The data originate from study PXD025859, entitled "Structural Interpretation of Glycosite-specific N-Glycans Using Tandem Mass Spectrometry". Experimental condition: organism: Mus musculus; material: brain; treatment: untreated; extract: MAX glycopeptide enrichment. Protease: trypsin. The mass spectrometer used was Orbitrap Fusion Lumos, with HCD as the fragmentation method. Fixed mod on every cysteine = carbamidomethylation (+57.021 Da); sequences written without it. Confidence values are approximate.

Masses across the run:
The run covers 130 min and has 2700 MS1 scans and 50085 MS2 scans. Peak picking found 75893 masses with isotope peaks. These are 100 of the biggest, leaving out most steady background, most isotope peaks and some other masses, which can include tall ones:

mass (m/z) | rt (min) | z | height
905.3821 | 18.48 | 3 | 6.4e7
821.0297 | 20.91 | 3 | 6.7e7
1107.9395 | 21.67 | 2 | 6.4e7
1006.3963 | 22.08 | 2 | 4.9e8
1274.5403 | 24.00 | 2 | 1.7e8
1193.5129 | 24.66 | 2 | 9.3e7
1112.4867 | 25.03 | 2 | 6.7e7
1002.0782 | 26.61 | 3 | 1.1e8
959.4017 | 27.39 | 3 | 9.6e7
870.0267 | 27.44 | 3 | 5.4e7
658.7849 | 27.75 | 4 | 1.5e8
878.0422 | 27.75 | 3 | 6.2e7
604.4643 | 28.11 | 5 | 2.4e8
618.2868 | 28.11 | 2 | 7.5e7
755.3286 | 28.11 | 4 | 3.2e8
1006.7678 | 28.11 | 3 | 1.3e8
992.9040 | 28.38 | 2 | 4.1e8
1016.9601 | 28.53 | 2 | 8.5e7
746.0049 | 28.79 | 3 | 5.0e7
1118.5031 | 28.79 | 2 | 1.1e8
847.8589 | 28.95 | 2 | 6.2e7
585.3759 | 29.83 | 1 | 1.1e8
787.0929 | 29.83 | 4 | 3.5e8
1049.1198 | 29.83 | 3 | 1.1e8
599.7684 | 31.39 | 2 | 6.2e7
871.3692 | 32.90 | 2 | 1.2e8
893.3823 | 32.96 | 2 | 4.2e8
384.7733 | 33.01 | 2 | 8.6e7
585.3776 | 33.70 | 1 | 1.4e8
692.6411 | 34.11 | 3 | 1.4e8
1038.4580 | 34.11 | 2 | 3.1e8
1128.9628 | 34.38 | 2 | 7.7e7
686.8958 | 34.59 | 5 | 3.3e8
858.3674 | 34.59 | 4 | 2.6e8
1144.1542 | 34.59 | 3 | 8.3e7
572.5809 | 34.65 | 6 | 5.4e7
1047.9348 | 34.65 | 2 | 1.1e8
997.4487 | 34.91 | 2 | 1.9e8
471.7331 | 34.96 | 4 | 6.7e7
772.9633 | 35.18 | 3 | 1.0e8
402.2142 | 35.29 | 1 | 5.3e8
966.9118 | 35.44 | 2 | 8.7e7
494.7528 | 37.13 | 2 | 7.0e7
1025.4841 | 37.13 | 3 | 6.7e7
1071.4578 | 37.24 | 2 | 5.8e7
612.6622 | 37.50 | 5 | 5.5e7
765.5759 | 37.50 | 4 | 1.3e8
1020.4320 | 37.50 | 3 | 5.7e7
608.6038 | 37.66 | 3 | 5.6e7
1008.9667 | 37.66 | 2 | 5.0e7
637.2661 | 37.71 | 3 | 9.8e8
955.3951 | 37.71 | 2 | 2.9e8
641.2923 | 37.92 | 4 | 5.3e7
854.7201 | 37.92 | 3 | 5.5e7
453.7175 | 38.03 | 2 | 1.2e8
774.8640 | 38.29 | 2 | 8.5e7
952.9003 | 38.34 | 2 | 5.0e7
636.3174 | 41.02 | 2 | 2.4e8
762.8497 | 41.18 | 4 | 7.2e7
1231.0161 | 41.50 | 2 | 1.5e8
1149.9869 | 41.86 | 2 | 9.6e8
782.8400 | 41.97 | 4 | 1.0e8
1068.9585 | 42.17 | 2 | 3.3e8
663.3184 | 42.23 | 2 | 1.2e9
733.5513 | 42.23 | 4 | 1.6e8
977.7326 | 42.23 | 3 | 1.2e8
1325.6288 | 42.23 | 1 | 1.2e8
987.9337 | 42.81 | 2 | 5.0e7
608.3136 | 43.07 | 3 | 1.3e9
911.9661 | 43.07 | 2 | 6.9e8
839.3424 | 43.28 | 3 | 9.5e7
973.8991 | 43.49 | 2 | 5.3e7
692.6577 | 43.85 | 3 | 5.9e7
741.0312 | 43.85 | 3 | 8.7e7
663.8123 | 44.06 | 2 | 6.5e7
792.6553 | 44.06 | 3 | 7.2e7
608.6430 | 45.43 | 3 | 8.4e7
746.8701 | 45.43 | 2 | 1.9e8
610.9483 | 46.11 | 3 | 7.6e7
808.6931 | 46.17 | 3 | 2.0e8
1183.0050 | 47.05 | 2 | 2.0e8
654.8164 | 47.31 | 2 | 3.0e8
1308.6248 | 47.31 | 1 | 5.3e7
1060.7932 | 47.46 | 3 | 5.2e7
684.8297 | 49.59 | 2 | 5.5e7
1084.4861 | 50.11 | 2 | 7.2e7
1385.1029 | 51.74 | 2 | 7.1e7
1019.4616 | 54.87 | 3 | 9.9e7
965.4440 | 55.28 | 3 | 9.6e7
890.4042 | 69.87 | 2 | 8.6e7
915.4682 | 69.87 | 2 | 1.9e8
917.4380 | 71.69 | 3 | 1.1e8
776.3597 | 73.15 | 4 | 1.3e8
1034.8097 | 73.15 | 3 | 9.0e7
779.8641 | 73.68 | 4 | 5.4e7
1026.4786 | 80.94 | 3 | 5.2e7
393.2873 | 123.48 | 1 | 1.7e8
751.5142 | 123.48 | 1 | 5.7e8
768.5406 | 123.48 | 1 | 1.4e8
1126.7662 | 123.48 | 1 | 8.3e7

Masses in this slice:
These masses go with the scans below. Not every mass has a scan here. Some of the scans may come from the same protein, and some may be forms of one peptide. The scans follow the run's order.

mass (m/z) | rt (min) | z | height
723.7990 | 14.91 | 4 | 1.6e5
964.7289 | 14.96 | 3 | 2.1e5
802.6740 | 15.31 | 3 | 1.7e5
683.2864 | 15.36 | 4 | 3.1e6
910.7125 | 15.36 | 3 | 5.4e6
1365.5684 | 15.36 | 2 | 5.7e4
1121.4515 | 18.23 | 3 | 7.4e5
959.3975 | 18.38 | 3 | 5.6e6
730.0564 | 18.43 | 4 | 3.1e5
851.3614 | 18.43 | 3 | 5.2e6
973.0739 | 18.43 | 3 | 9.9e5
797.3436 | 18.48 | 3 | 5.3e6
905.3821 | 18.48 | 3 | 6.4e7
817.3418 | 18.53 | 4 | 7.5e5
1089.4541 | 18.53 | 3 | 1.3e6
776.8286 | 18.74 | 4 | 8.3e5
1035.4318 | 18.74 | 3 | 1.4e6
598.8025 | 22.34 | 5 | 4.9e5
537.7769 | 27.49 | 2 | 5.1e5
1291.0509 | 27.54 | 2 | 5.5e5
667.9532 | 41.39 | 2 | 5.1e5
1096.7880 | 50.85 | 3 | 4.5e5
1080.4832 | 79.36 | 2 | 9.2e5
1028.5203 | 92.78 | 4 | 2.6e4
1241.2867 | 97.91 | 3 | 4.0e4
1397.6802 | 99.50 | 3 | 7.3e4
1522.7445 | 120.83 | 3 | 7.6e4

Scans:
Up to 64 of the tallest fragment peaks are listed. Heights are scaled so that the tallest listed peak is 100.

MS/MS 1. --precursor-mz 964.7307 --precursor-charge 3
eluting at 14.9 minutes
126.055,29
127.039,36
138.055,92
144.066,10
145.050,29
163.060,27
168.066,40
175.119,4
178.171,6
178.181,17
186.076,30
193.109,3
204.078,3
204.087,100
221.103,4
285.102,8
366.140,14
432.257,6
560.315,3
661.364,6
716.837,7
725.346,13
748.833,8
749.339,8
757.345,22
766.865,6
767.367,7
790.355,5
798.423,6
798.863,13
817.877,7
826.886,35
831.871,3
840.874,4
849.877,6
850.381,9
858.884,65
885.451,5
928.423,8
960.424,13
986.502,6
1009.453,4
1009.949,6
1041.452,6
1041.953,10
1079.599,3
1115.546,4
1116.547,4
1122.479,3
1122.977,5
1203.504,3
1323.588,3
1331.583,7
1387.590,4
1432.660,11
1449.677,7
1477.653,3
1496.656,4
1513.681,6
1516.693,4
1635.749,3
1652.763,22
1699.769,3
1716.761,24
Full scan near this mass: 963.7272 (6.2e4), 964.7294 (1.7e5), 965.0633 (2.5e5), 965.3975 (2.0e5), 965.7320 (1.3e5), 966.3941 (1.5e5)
Candidate sequences:
#1 HM[+15.9949]NETSHTQGSLR, glycosylated (about 1378 Da of glycan, composition uncertain)	90%
From: BDNF/NT-3 growth factors receptor (Ntrk2, P15209)
Fragment matches: 138.055 HexNAc fragment oxonium, 144.066 HexNAc fragment oxonium, 168.066 HexNAc-2H2O oxonium, 175.119 y1+, 186.076 HexNAc-H2O oxonium, 204.087 HexNAc oxonium, 221.103 b2-CH4SO+, 285.102 b2+, 366.140 HexHexNAc oxonium, 432.257 y4+, 560.315 y5+, 661.364 y6+, 757.345 Y0++, 798.423 y7+, 858.884 Y1++, 885.451 y8+, 960.424 Y2++, 986.502 y9+, 1041.452 Y3++, 1041.953 Y3++ isotope, 1115.546 y10+, 1116.547 y10+ isotope, 1122.479 Y4++, 1122.977 Y4++ isotope, 1203.504 Y5++, 1513.681 Y0+, 1716.761 Y1+

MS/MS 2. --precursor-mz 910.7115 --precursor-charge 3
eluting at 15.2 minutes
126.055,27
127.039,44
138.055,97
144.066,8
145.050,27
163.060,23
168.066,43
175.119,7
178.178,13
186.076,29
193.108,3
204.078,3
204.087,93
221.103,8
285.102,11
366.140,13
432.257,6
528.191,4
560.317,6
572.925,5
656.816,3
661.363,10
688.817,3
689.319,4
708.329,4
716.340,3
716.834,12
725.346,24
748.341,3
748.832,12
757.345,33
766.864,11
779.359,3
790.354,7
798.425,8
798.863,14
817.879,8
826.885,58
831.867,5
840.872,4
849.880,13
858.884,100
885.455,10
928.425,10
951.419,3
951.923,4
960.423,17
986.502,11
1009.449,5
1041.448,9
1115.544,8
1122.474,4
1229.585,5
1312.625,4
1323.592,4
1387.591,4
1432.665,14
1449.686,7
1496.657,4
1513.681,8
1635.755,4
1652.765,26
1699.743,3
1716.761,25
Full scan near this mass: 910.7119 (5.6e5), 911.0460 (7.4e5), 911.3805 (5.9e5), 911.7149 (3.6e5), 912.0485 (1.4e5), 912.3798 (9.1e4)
Candidate sequences:
#1 HM[+15.9949]N[+1216.4229]ETSHTQGSLR	90%
From: BDNF/NT-3 growth factors receptor (Ntrk2, P15209)
Fragment matches: 138.055 HexNAc fragment oxonium, 144.066 HexNAc fragment oxonium, 168.066 HexNAc-2H2O oxonium, 175.119 y1+, 186.076 HexNAc-H2O oxonium, 204.087 HexNAc oxonium, 221.103 b2-CH4SO+, 285.102 b2+, 366.140 HexHexNAc oxonium, 432.257 y4+, 528.191 Hex2HexNAc oxonium, 560.317 y5+, 572.925 Y1+++, 656.816 y12-CH4SO++, 661.363 y6+, 688.817 y12++, 689.319 y12++ isotope, 757.345 Y0++, 798.425 y7+, 858.884 Y1++, 885.455 y8+, 960.423 Y2++, 986.502 y9+, 1041.448 Y3++, 1115.544 y10+, 1122.474 Y4++, 1229.585 y11+, 1312.625 y12-CH4SO+, 1513.681 Y0+, 1716.761 Y1+

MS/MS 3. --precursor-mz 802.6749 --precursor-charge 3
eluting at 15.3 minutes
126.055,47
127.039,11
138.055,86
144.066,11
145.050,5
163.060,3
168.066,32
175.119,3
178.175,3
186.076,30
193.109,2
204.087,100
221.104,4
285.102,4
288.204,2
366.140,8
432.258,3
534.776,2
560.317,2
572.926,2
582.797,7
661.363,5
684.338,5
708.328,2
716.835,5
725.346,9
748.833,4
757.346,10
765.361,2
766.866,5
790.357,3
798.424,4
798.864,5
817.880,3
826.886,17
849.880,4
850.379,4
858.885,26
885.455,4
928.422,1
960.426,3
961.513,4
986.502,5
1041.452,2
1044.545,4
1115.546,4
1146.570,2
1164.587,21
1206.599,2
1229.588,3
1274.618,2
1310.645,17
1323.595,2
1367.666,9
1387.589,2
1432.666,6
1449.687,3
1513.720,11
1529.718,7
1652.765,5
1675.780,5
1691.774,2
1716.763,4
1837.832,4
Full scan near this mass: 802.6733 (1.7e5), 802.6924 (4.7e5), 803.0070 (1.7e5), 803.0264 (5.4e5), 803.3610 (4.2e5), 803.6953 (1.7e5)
Candidate sequences:
#1 HM[+15.9949]N[+892.3172]ETSHTQGSLR	90%
From: BDNF/NT-3 growth factors receptor (Ntrk2, P15209)
Fragment matches: 138.055 HexNAc fragment oxonium, 144.066 HexNAc fragment oxonium, 168.066 HexNAc-2H2O oxonium, 175.119 y1+, 186.076 HexNAc-H2O oxonium, 204.087 HexNAc oxonium, 221.104 b2-CH4SO+, 285.102 b2+, 288.204 y2+, 366.140 HexHexNAc oxonium, 432.258 y4+, 560.317 y5+, 572.926 Y1+++, 661.363 y6+, 757.346 Y0++, 798.424 y7+, 858.885 Y1++, 885.455 y8+, 960.426 Y2++, 986.502 y9+, 1041.452 Y3++, 1115.546 y10+, 1229.588 y11+, 1716.763 Y1+

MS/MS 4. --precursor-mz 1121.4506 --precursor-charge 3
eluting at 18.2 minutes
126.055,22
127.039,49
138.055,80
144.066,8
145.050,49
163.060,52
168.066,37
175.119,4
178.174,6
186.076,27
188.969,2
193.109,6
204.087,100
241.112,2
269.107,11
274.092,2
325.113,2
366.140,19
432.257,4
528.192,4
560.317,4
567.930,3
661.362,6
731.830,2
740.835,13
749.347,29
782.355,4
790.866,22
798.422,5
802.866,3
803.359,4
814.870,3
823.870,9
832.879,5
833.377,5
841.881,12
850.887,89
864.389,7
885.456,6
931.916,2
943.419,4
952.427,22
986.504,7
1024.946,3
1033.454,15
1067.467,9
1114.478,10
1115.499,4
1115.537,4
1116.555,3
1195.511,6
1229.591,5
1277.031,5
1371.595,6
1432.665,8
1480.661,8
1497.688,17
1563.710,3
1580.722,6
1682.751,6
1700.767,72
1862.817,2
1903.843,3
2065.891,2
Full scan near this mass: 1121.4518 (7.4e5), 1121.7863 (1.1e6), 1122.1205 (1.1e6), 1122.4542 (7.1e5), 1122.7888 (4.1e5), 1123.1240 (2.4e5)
Candidate sequences:
#1 HMNETSHTQGSLR, glycosylated (about 1865 Da of glycan, composition uncertain)	90%
From: BDNF/NT-3 growth factors receptor (Ntrk2, P15209)
Fragment matches: 138.055 HexNAc fragment oxonium, 144.066 HexNAc fragment oxonium, 168.066 HexNAc-2H2O oxonium, 175.119 y1+, 186.076 HexNAc-H2O oxonium, 204.087 HexNAc oxonium, 241.112 a2+, 269.107 b2+, 366.140 HexHexNAc oxonium, 432.257 y4+, 528.192 Hex2HexNAc oxonium, 560.317 y5+, 661.362 y6+, 749.347 Y0++, 798.422 y7+, 850.887 Y1++, 885.456 y8+, 952.427 Y2++, 986.504 y9+, 1033.454 Y3++, 1114.478 Y4++, 1115.537 y10+, 1195.511 Y5++, 1229.591 y11+, 1497.688 Y0+, 1700.767 Y1+, 1903.843 Y2+, 2065.891 Y3+

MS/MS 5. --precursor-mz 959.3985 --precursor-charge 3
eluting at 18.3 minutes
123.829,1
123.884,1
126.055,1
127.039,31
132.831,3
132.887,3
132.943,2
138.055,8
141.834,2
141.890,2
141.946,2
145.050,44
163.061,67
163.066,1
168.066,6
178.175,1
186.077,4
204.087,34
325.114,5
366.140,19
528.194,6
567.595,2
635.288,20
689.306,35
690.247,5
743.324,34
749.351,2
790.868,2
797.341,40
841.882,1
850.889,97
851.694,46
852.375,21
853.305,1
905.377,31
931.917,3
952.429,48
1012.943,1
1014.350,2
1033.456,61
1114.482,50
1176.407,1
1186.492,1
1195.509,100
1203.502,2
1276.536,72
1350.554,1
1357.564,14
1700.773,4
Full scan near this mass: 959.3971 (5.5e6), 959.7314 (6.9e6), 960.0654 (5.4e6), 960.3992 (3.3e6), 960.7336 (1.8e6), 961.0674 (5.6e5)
Candidate sequences: no peptide assigned

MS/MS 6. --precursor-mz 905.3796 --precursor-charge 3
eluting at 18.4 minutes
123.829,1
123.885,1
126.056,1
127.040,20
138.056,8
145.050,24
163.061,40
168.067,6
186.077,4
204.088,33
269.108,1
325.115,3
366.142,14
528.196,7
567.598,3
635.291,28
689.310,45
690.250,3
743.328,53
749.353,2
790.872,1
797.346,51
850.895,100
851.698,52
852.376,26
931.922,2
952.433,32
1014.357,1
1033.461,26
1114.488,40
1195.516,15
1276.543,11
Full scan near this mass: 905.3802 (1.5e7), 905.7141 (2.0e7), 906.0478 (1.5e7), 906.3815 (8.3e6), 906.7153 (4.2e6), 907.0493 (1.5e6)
Candidate sequences: not identified

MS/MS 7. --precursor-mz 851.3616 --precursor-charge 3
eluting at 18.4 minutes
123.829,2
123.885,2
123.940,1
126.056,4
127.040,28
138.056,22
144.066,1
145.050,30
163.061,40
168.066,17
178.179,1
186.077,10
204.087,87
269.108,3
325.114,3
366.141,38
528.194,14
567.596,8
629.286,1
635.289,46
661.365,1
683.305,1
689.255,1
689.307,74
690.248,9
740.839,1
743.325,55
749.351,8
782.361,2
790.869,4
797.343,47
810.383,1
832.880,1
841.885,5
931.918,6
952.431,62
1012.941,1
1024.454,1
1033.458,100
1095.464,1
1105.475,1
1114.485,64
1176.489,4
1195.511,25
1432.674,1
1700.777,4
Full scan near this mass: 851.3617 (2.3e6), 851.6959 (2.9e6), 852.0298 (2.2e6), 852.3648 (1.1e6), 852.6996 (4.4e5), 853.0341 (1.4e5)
Candidate sequences: no reliable match

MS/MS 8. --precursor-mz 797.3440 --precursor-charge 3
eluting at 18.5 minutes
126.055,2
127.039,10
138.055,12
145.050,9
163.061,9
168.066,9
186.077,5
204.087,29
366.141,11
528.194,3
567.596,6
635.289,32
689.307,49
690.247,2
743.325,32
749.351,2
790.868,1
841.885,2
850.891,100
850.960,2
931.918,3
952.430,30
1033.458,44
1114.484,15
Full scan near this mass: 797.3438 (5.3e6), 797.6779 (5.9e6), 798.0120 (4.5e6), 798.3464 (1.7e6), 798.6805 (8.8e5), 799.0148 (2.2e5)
Candidate sequences: unidentified

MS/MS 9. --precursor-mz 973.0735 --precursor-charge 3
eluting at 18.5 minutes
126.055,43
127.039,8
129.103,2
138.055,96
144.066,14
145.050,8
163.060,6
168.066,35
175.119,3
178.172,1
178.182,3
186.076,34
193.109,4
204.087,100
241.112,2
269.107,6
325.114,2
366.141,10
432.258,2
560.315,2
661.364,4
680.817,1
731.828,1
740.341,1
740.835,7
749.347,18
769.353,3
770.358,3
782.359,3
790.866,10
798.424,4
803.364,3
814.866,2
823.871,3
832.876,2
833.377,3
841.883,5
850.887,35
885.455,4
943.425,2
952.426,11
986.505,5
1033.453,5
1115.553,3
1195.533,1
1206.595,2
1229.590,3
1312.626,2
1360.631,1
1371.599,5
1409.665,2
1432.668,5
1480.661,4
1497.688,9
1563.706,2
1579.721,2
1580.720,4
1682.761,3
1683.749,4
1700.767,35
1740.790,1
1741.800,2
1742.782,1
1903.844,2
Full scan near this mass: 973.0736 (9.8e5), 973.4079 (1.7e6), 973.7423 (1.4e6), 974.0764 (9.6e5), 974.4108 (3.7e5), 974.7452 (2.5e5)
Candidate sequences:
#1 HMN[+1419.5022]ETSHTQGSLR	90%
From: BDNF/NT-3 growth factors receptor (Ntrk2, P15209)
Fragment matches: 138.055 HexNAc fragment oxonium, 144.066 HexNAc fragment oxonium, 168.066 HexNAc-2H2O oxonium, 175.119 y1+, 186.076 HexNAc-H2O oxonium, 204.087 HexNAc oxonium, 241.112 a2+, 269.107 b2+, 366.141 HexHexNAc oxonium, 432.258 y4+, 560.315 y5+, 661.364 y6+, 680.817 y12++, 749.347 Y0++, 798.424 y7+, 850.887 Y1++, 885.455 y8+, 952.426 Y2++, 986.505 y9+, 1033.453 Y3++, 1115.553 y10+, 1229.590 y11+, 1360.631 y12+, 1497.688 Y0+, 1700.767 Y1+, 1903.844 Y2+

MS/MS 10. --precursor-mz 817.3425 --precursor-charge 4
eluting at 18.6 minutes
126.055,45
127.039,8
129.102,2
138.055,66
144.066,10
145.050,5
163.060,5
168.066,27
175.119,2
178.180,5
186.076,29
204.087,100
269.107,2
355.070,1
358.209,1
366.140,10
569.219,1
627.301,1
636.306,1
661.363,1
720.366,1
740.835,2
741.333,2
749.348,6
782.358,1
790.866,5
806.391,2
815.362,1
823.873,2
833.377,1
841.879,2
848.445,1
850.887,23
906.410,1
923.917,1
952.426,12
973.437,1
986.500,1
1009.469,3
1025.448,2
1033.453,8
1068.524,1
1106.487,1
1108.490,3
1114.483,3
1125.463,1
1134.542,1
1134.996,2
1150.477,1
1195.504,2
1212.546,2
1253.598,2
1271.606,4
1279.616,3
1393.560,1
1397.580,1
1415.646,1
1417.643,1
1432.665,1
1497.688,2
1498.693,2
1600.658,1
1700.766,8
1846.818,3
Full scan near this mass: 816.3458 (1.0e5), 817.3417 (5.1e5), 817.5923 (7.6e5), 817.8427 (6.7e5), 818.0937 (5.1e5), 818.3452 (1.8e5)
Candidate sequences:
#1 HMN[+1768.6395]ETSHTQGSLR	90%
From: BDNF/NT-3 growth factors receptor (Ntrk2, P15209)
Fragment matches: 138.055 HexNAc fragment oxonium, 144.066 HexNAc fragment oxonium, 168.066 HexNAc-2H2O oxonium, 175.119 y1+, 186.076 HexNAc-H2O oxonium, 204.087 HexNAc oxonium, 269.107 b2+, 358.209 y3-NH3+, 366.140 HexHexNAc oxonium, 661.363 y6+, 749.348 Y0++, 850.887 Y1++, 923.917 Y1+Fuc++, 952.426 Y2++, 986.500 y9+, 1025.448 Y2+Fuc++, 1033.453 Y3++, 1114.483 Y4++, 1195.504 Y5++, 1212.546 y11-NH3+, 1497.688 Y0+, 1498.693 Y0+ isotope, 1700.766 Y1+, 1846.818 Y1+Fuc+

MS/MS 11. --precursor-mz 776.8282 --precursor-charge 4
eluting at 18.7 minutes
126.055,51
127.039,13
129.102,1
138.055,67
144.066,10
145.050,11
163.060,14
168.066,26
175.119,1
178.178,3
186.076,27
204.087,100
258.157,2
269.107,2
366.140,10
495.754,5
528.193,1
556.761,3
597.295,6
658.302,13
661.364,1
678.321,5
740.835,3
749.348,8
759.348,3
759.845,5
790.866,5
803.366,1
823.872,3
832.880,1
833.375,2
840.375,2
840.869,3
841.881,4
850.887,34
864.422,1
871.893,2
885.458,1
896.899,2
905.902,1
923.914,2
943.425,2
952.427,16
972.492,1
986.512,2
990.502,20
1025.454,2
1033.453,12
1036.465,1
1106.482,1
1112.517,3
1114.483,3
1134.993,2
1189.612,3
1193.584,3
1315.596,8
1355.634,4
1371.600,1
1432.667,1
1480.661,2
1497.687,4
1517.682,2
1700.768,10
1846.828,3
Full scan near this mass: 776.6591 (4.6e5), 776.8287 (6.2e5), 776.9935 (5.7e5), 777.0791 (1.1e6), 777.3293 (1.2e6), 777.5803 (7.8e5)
Candidate sequences:
#1 HMN[+1606.5867]ETSHTQGSLR	90%
From: BDNF/NT-3 growth factors receptor (Ntrk2, P15209)
Fragment matches: 138.055 HexNAc fragment oxonium, 144.066 HexNAc fragment oxonium, 168.066 HexNAc-2H2O oxonium, 175.119 y1+, 186.076 HexNAc-H2O oxonium, 204.087 HexNAc oxonium, 269.107 b2+, 366.140 HexHexNAc oxonium, 528.193 Hex2HexNAc oxonium, 661.364 y6+, 749.348 Y0++, 850.887 Y1++, 885.458 y8+, 923.914 Y1+Fuc++, 952.427 Y2++, 986.512 y9+, 1025.454 Y2+Fuc++, 1033.453 Y3++, 1114.483 Y4++, 1497.687 Y0+, 1700.768 Y1+, 1846.828 Y1+Fuc+

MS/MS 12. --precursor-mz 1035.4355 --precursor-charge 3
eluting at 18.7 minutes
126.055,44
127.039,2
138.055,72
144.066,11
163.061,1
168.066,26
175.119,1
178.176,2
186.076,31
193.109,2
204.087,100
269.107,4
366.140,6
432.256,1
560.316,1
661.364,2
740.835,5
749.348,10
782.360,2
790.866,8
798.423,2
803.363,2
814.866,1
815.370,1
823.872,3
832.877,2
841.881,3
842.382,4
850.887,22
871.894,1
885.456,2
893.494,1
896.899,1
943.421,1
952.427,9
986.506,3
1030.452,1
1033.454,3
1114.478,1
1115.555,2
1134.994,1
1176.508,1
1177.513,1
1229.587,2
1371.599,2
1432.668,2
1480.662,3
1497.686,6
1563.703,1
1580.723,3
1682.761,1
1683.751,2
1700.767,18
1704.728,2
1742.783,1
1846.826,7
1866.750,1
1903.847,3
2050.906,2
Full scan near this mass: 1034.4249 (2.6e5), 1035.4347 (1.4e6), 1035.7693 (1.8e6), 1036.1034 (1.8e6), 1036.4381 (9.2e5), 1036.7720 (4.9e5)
Candidate sequences:
#1 HMN[+1606.5867]ETSHTQGSLR	90%
From: BDNF/NT-3 growth factors receptor (Ntrk2, P15209)
Fragment matches: 138.055 HexNAc fragment oxonium, 144.066 HexNAc fragment oxonium, 168.066 HexNAc-2H2O oxonium, 175.119 y1+, 186.076 HexNAc-H2O oxonium, 204.087 HexNAc oxonium, 269.107 b2+, 366.140 HexHexNAc oxonium, 432.256 y4+, 560.316 y5+, 661.364 y6+, 749.348 Y0++, 798.423 y7+, 850.887 Y1++, 885.456 y8+, 952.427 Y2++, 986.506 y9+, 1033.454 Y3++, 1114.478 Y4++, 1115.555 y10+, 1229.587 y11+, 1497.686 Y0+, 1700.767 Y1+, 1846.826 Y1+Fuc+, 1903.847 Y2+

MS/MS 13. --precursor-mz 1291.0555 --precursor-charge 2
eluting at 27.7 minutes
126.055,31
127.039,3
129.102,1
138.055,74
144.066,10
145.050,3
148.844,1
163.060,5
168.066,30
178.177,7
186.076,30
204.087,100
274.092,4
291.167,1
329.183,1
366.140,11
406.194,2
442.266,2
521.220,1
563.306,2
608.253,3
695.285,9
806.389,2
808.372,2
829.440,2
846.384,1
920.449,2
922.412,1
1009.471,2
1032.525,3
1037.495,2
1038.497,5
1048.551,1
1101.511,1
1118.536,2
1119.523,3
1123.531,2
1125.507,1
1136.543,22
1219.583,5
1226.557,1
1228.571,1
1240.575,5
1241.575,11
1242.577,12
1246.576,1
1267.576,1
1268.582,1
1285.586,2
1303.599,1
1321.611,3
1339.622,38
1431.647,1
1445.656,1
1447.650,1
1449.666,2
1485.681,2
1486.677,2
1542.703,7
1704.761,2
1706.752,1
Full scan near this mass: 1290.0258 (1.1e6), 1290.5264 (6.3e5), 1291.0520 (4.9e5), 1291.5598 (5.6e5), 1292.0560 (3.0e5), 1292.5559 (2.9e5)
Candidate sequences:
#1 ITNISSDDSGK with an N-glycan of about 1445 Da, composition not settled	90%
From: BDNF/NT-3 growth factors receptor (Ntrk2, P15209)
Fragment matches: 129.102 y1-H2O+, 138.055 HexNAc fragment oxonium, 144.066 HexNAc fragment oxonium, 168.066 HexNAc-2H2O oxonium, 186.076 HexNAc-H2O oxonium, 204.087 HexNAc oxonium, 291.167 y3+, 329.183 b3+, 366.140 HexHexNAc oxonium, 406.194 y4+, 442.266 b4+, 521.220 y5+, 608.253 y6+, 695.285 y7+, 808.372 y8+, 846.384 b8+, 922.412 y9+, 1136.543 Y0+, 1339.622 Y1+, 1485.681 Y1+Fuc+, 1486.677 Y1+Fuc+ isotope, 1542.703 Y2+, 1704.761 Y3+

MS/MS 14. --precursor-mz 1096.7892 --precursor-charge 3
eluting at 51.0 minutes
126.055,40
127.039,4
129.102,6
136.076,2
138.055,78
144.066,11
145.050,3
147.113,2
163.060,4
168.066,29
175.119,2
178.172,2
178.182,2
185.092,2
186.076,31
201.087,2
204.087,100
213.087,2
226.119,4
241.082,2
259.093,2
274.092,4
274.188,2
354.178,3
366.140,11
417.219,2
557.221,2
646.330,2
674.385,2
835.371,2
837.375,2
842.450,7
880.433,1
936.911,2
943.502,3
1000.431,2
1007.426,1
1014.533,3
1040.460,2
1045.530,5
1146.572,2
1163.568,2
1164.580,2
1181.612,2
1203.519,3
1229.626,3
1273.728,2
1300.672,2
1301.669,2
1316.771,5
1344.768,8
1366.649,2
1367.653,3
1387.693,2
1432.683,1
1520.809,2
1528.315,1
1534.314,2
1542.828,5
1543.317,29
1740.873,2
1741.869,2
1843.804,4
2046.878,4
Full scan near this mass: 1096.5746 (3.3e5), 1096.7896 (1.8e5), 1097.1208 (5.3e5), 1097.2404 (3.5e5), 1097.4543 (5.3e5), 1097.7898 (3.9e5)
Candidate sequences:
#1 SSPDTQDLYCLN[+1444.5339]ESSK	90%
From: BDNF/NT-3 growth factors receptor (Ntrk2, P15209)
Fragment matches: 129.102 y1-H2O+, 136.076 immonium Y, 138.055 HexNAc fragment oxonium, 144.066 HexNAc fragment oxonium, 147.113 y1+, 168.066 HexNAc-2H2O oxonium, 185.092 int SP, 186.076 HexNAc-H2O oxonium, 204.087 HexNAc oxonium, 213.087 int PD, 366.140 HexHexNAc oxonium, 557.221 int PDTQD, 835.371 y14++, 837.375 y7+, 1000.431 y8+, 1007.426 b9+, 1843.804 Y0+, 2046.878 Y1+

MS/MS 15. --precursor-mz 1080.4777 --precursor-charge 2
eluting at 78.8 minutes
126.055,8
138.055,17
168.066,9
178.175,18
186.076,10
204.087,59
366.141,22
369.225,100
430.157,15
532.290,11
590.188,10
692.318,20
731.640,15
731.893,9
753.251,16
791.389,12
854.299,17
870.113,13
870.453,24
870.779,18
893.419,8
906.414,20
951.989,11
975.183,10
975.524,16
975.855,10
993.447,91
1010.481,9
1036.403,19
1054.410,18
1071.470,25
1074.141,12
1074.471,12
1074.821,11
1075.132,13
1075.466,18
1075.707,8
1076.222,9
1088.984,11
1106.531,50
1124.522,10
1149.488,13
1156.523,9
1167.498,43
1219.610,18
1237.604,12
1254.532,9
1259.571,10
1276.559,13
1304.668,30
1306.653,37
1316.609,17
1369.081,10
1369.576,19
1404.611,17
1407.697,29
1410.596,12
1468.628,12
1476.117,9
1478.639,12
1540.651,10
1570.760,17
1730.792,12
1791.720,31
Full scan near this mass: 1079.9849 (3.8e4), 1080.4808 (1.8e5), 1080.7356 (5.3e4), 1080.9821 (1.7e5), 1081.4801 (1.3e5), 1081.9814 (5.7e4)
Candidate sequences:
#1 DGEGACYTSLISDVCYPPR	99%
From: Reticulon-1 (Rtn1, Q8K0T0)
Fragment matches: 369.225 y3+, 430.157 b5+, 532.290 y4+, 590.188 b6+, 692.318 y5+, 753.251 b7+, 791.389 y6+, 854.299 b8+, 906.414 y7+, 993.447 y8+, 1036.403 b10-H2O+, 1054.410 b10+, 1071.470 parent-H2O++, 1106.531 y9+, 1149.488 b11-H2O+, 1167.498 b11+, 1219.610 y10+, 1254.532 b12+, 1306.653 y11+, 1407.697 y12+, 1468.628 b14+, 1570.760 y13+, 1730.792 y14+, 1791.720 b16+

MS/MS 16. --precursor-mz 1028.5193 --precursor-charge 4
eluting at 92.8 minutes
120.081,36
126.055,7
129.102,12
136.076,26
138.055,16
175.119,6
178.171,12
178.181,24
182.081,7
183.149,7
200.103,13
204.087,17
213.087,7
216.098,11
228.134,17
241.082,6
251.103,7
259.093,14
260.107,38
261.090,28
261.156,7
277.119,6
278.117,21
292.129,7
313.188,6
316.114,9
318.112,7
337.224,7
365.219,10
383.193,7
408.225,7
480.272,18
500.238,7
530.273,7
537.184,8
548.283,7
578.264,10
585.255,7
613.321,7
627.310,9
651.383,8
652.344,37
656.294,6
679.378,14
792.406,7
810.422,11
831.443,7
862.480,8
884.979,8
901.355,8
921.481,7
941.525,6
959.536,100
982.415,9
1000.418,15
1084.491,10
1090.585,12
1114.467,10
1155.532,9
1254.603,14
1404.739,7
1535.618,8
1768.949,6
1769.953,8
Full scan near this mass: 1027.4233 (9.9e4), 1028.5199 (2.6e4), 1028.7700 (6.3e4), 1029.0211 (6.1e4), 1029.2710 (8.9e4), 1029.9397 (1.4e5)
Candidate sequences:
#1 SQQQKPEEEAVSSSQSPTATEIPGPLGSGLMPPLPFFNK	90%
From: Reticulon-1 (Rtn1, Q8K0T0)
Fragment matches: 120.081 immonium F, 129.102 y1-H2O+, 216.098 b2+, 261.156 y2+, 365.219 int IPGP, 408.225 y3+, 480.272 y8++, 500.238 int PTATE, 578.264 b10++, 613.321 int PTATEI, 652.344 y5+, 862.480 y7+, 884.979 y17++, 941.525 y18++, 959.536 y8+, 1084.491 b9+, 1090.585 y9+, 1155.532 b10+, 1254.603 b11+, 1404.739 y13+, 1768.949 y17+, 1769.953 y17+ isotope

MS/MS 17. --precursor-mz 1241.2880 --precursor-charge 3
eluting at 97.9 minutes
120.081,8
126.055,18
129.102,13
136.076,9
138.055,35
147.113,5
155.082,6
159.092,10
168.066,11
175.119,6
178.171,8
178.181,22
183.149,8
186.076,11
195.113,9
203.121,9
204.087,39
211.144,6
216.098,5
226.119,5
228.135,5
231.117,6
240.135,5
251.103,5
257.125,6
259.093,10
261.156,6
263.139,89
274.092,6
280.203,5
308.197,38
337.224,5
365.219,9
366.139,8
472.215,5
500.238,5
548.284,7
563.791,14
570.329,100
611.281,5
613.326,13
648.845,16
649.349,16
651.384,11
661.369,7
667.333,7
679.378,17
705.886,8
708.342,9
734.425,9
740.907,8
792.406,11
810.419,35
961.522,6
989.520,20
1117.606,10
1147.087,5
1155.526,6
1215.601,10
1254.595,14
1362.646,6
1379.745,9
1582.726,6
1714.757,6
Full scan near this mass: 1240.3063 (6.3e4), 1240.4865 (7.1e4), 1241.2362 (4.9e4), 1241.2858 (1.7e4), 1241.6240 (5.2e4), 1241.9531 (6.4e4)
Against scan 16, this peptide measures about 389.21 Da lighter. Shared peaks include that scan's b2+, b10+ and b11+. Moved by the same mass: that scan's y5+ to 263.139 (y2+ here), y8+ to 570.329 (y5+ here), y17+ to 1379.745 (y14+ here).
Candidate sequences:
#1 SQQQKPEEEAVSSSQSPTATEIPGPLGSGLMPPLPF	60%
From: Reticulon-1 (Rtn1, Q8K0T0), if the peptide is right
Fragment matches: 120.081 immonium F, 216.098 b2+, 263.139 y2+, 308.197 int PPL, 365.219 int IPGP, 472.215 b4+, 500.238 int PTATE, 570.329 y5+, 1155.526 b10+, 1254.595 b11+, 1379.745 y14+

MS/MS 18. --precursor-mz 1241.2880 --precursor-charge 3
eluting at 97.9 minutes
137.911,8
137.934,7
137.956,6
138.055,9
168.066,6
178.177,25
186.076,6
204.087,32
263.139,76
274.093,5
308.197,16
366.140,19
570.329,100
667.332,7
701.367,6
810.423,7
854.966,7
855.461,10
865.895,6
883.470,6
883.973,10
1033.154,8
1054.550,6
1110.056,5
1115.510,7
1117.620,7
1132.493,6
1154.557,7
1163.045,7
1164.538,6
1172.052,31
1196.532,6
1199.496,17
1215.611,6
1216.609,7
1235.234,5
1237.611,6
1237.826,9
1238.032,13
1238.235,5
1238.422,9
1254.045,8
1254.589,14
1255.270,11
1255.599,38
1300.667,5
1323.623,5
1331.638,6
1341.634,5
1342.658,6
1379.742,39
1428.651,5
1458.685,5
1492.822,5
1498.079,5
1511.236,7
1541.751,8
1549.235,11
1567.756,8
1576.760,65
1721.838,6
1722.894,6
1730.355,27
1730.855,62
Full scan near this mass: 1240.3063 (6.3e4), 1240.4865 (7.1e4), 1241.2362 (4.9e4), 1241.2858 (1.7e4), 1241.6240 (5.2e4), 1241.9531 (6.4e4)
Relative to scan 16, the neutral mass is about 389.21 Da lighter. Recurring here: scan 16's b11+. Moved by the same mass: scan 16's y5+ to 263.139 (y2+ here), y8+ to 570.329 (y5+ here), y9+ to 701.367 (y6+ here), y17+ to 1379.742 (y14+ here).
Candidate sequences:
#1 SQQQKPEEEAVSSSQSPTATEIPGPLGSGLMPPLPF	90%
From: Reticulon-1 (Rtn1, Q8K0T0)
Fragment matches: 263.139 y2+, 308.197 int PPL, 570.329 y5+, 701.367 y6+, 865.895 b16++, 1115.510 b21++, 1163.045 b22-H2O++, 1172.052 b22++, 1254.589 b11+, 1323.623 b12-H2O+, 1341.634 b12+, 1379.742 y14+, 1428.651 b13+, 1492.822 y15+, 1511.236 b30++, 1567.756 b31-H2O++, 1576.760 b31++, 1721.838 b34-NH3++, 1730.355 b34++, 1730.855 b34++ isotope

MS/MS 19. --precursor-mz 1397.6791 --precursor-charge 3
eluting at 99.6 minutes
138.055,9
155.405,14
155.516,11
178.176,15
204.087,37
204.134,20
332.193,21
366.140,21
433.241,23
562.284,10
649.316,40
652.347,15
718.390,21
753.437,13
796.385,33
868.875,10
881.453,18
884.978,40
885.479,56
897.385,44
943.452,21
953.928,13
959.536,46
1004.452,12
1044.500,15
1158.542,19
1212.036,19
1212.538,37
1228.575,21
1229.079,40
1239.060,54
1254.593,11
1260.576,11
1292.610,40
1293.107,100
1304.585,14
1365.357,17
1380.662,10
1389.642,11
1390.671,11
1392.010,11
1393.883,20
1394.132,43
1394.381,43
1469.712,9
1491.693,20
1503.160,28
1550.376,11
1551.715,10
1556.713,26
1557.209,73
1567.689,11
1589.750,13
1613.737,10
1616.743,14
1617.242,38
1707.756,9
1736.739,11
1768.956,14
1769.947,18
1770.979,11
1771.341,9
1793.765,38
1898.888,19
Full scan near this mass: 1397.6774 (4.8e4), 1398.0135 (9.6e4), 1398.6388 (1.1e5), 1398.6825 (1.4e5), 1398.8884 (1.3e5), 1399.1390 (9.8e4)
Candidate sequences:
#1 S[+79.9663]QQQKPEEEAVSSSQSPTATEIPGPLGSGLMPPLPFFNK	20%
#2 SQQQKPEEEAVSSSQS[+79.9663]PTATEIPGPLGSGLMPPLPFFNK	5%
#3 SQQQKPEEEAVS[+79.9663]SSQSPTATEIPGPLGSGLMPPLPFFNK	5%
From: Reticulon-1 (Rtn1, Q8K0T0), if the peptide is right
Fragment matches (top candidate): 652.347 y5+, 884.978 y17++, 885.479 y17++ isotope, 959.536 y8+, 1212.036 b22++, 1212.538 b22++ isotope, 1392.010 parent-NH3+++, 1394.132 b26++, 1616.743 b31++, 1617.242 b31++ isotope, 1768.956 y17+, 1769.947 y17+ isotope

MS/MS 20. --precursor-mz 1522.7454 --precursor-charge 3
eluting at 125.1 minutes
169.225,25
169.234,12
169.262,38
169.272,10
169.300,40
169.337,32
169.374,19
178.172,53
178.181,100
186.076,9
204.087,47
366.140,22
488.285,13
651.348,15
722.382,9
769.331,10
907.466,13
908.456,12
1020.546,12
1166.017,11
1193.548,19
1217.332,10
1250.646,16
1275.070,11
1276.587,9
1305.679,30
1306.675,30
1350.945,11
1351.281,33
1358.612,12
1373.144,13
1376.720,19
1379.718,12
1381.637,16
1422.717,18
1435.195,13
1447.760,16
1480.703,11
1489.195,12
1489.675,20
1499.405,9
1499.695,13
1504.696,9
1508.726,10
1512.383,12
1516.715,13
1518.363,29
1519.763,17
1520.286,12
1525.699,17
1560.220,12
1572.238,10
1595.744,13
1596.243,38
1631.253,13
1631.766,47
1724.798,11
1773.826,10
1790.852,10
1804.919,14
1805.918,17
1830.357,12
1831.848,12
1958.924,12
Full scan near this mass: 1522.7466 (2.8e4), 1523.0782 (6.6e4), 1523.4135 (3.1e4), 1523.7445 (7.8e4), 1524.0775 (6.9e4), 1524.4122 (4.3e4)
Candidate sequences: no peptide assigned

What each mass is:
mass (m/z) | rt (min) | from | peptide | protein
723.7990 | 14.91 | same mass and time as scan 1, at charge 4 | HM[+15.9949]NETSHTQGSLR plus an N-glycan near 1378 Da; its composition is open | Ntrk2
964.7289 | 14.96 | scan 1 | HM[+15.9949]NETSHTQGSLR, glycosylated (about 1378 Da of glycan, composition uncertain) | Ntrk2
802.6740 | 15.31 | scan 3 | HM[+15.9949]N[+892.3172]ETSHTQGSLR | Ntrk2
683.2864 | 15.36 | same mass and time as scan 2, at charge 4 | HM[+15.9949]N[+1216.4229]ETSHTQGSLR | Ntrk2
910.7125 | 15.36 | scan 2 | HM[+15.9949]N[+1216.4229]ETSHTQGSLR | Ntrk2
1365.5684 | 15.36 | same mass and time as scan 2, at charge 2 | HM[+15.9949]N[+1216.4229]ETSHTQGSLR | Ntrk2
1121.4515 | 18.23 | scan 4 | HMNETSHTQGSLR carrying about 1865 Da of N-glycan of unsettled composition | Ntrk2
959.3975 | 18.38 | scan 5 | unassigned | -
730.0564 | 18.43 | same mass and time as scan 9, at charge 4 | HMN[+1419.5022]ETSHTQGSLR | Ntrk2
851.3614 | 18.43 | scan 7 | unassigned | -
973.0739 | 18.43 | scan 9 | HMN[+1419.5022]ETSHTQGSLR | Ntrk2
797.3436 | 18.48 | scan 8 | unassigned | -
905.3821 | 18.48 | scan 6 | unassigned | -
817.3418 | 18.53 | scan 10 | HMN[+1768.6395]ETSHTQGSLR | Ntrk2
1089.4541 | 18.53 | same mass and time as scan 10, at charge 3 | HMN[+1768.6395]ETSHTQGSLR | Ntrk2
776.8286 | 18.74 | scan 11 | HMN[+1606.5867]ETSHTQGSLR | Ntrk2
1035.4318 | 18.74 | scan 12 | HMN[+1606.5867]ETSHTQGSLR | Ntrk2
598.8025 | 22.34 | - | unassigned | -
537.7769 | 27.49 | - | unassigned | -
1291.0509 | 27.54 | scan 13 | ITNISSDDSGK carrying about 1445 Da of N-glycan of unsettled composition | Ntrk2
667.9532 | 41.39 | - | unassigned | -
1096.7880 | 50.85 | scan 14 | SSPDTQDLYCLN[+1444.5339]ESSK | Ntrk2
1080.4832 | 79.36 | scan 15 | DGEGACYTSLISDVCYPPR | Rtn1
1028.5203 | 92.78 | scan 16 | SQQQKPEEEAVSSSQSPTATEIPGPLGSGLMPPLPFFNK | Rtn1
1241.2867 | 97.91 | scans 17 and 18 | SQQQKPEEEAVSSSQSPTATEIPGPLGSGLMPPLPF | Rtn1
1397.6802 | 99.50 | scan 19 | S[+79.9663]QQQKPEEEAVSSSQSPTATEIPGPLGSGLMPPLPFFNK (only a guess) | Rtn1, if the peptide is right
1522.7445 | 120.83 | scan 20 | unassigned | -

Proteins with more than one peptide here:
- Scans 1, 2, 3, 4, 9, 10, 11, 12, 13 and 14: 3 peptides of BDNF/NT-3 growth factors receptor (Ntrk2, P15209). These scans cover residues 167-182 and 239-262 of its 821 residues.
- Scans 15, 16 and 18: 3 peptides of Reticulon-1 (Rtn1, Q8K0T0). These scans cover residues 99-117 and 552-590 of its 780 residues. Scans 17 and 19 may belong here too.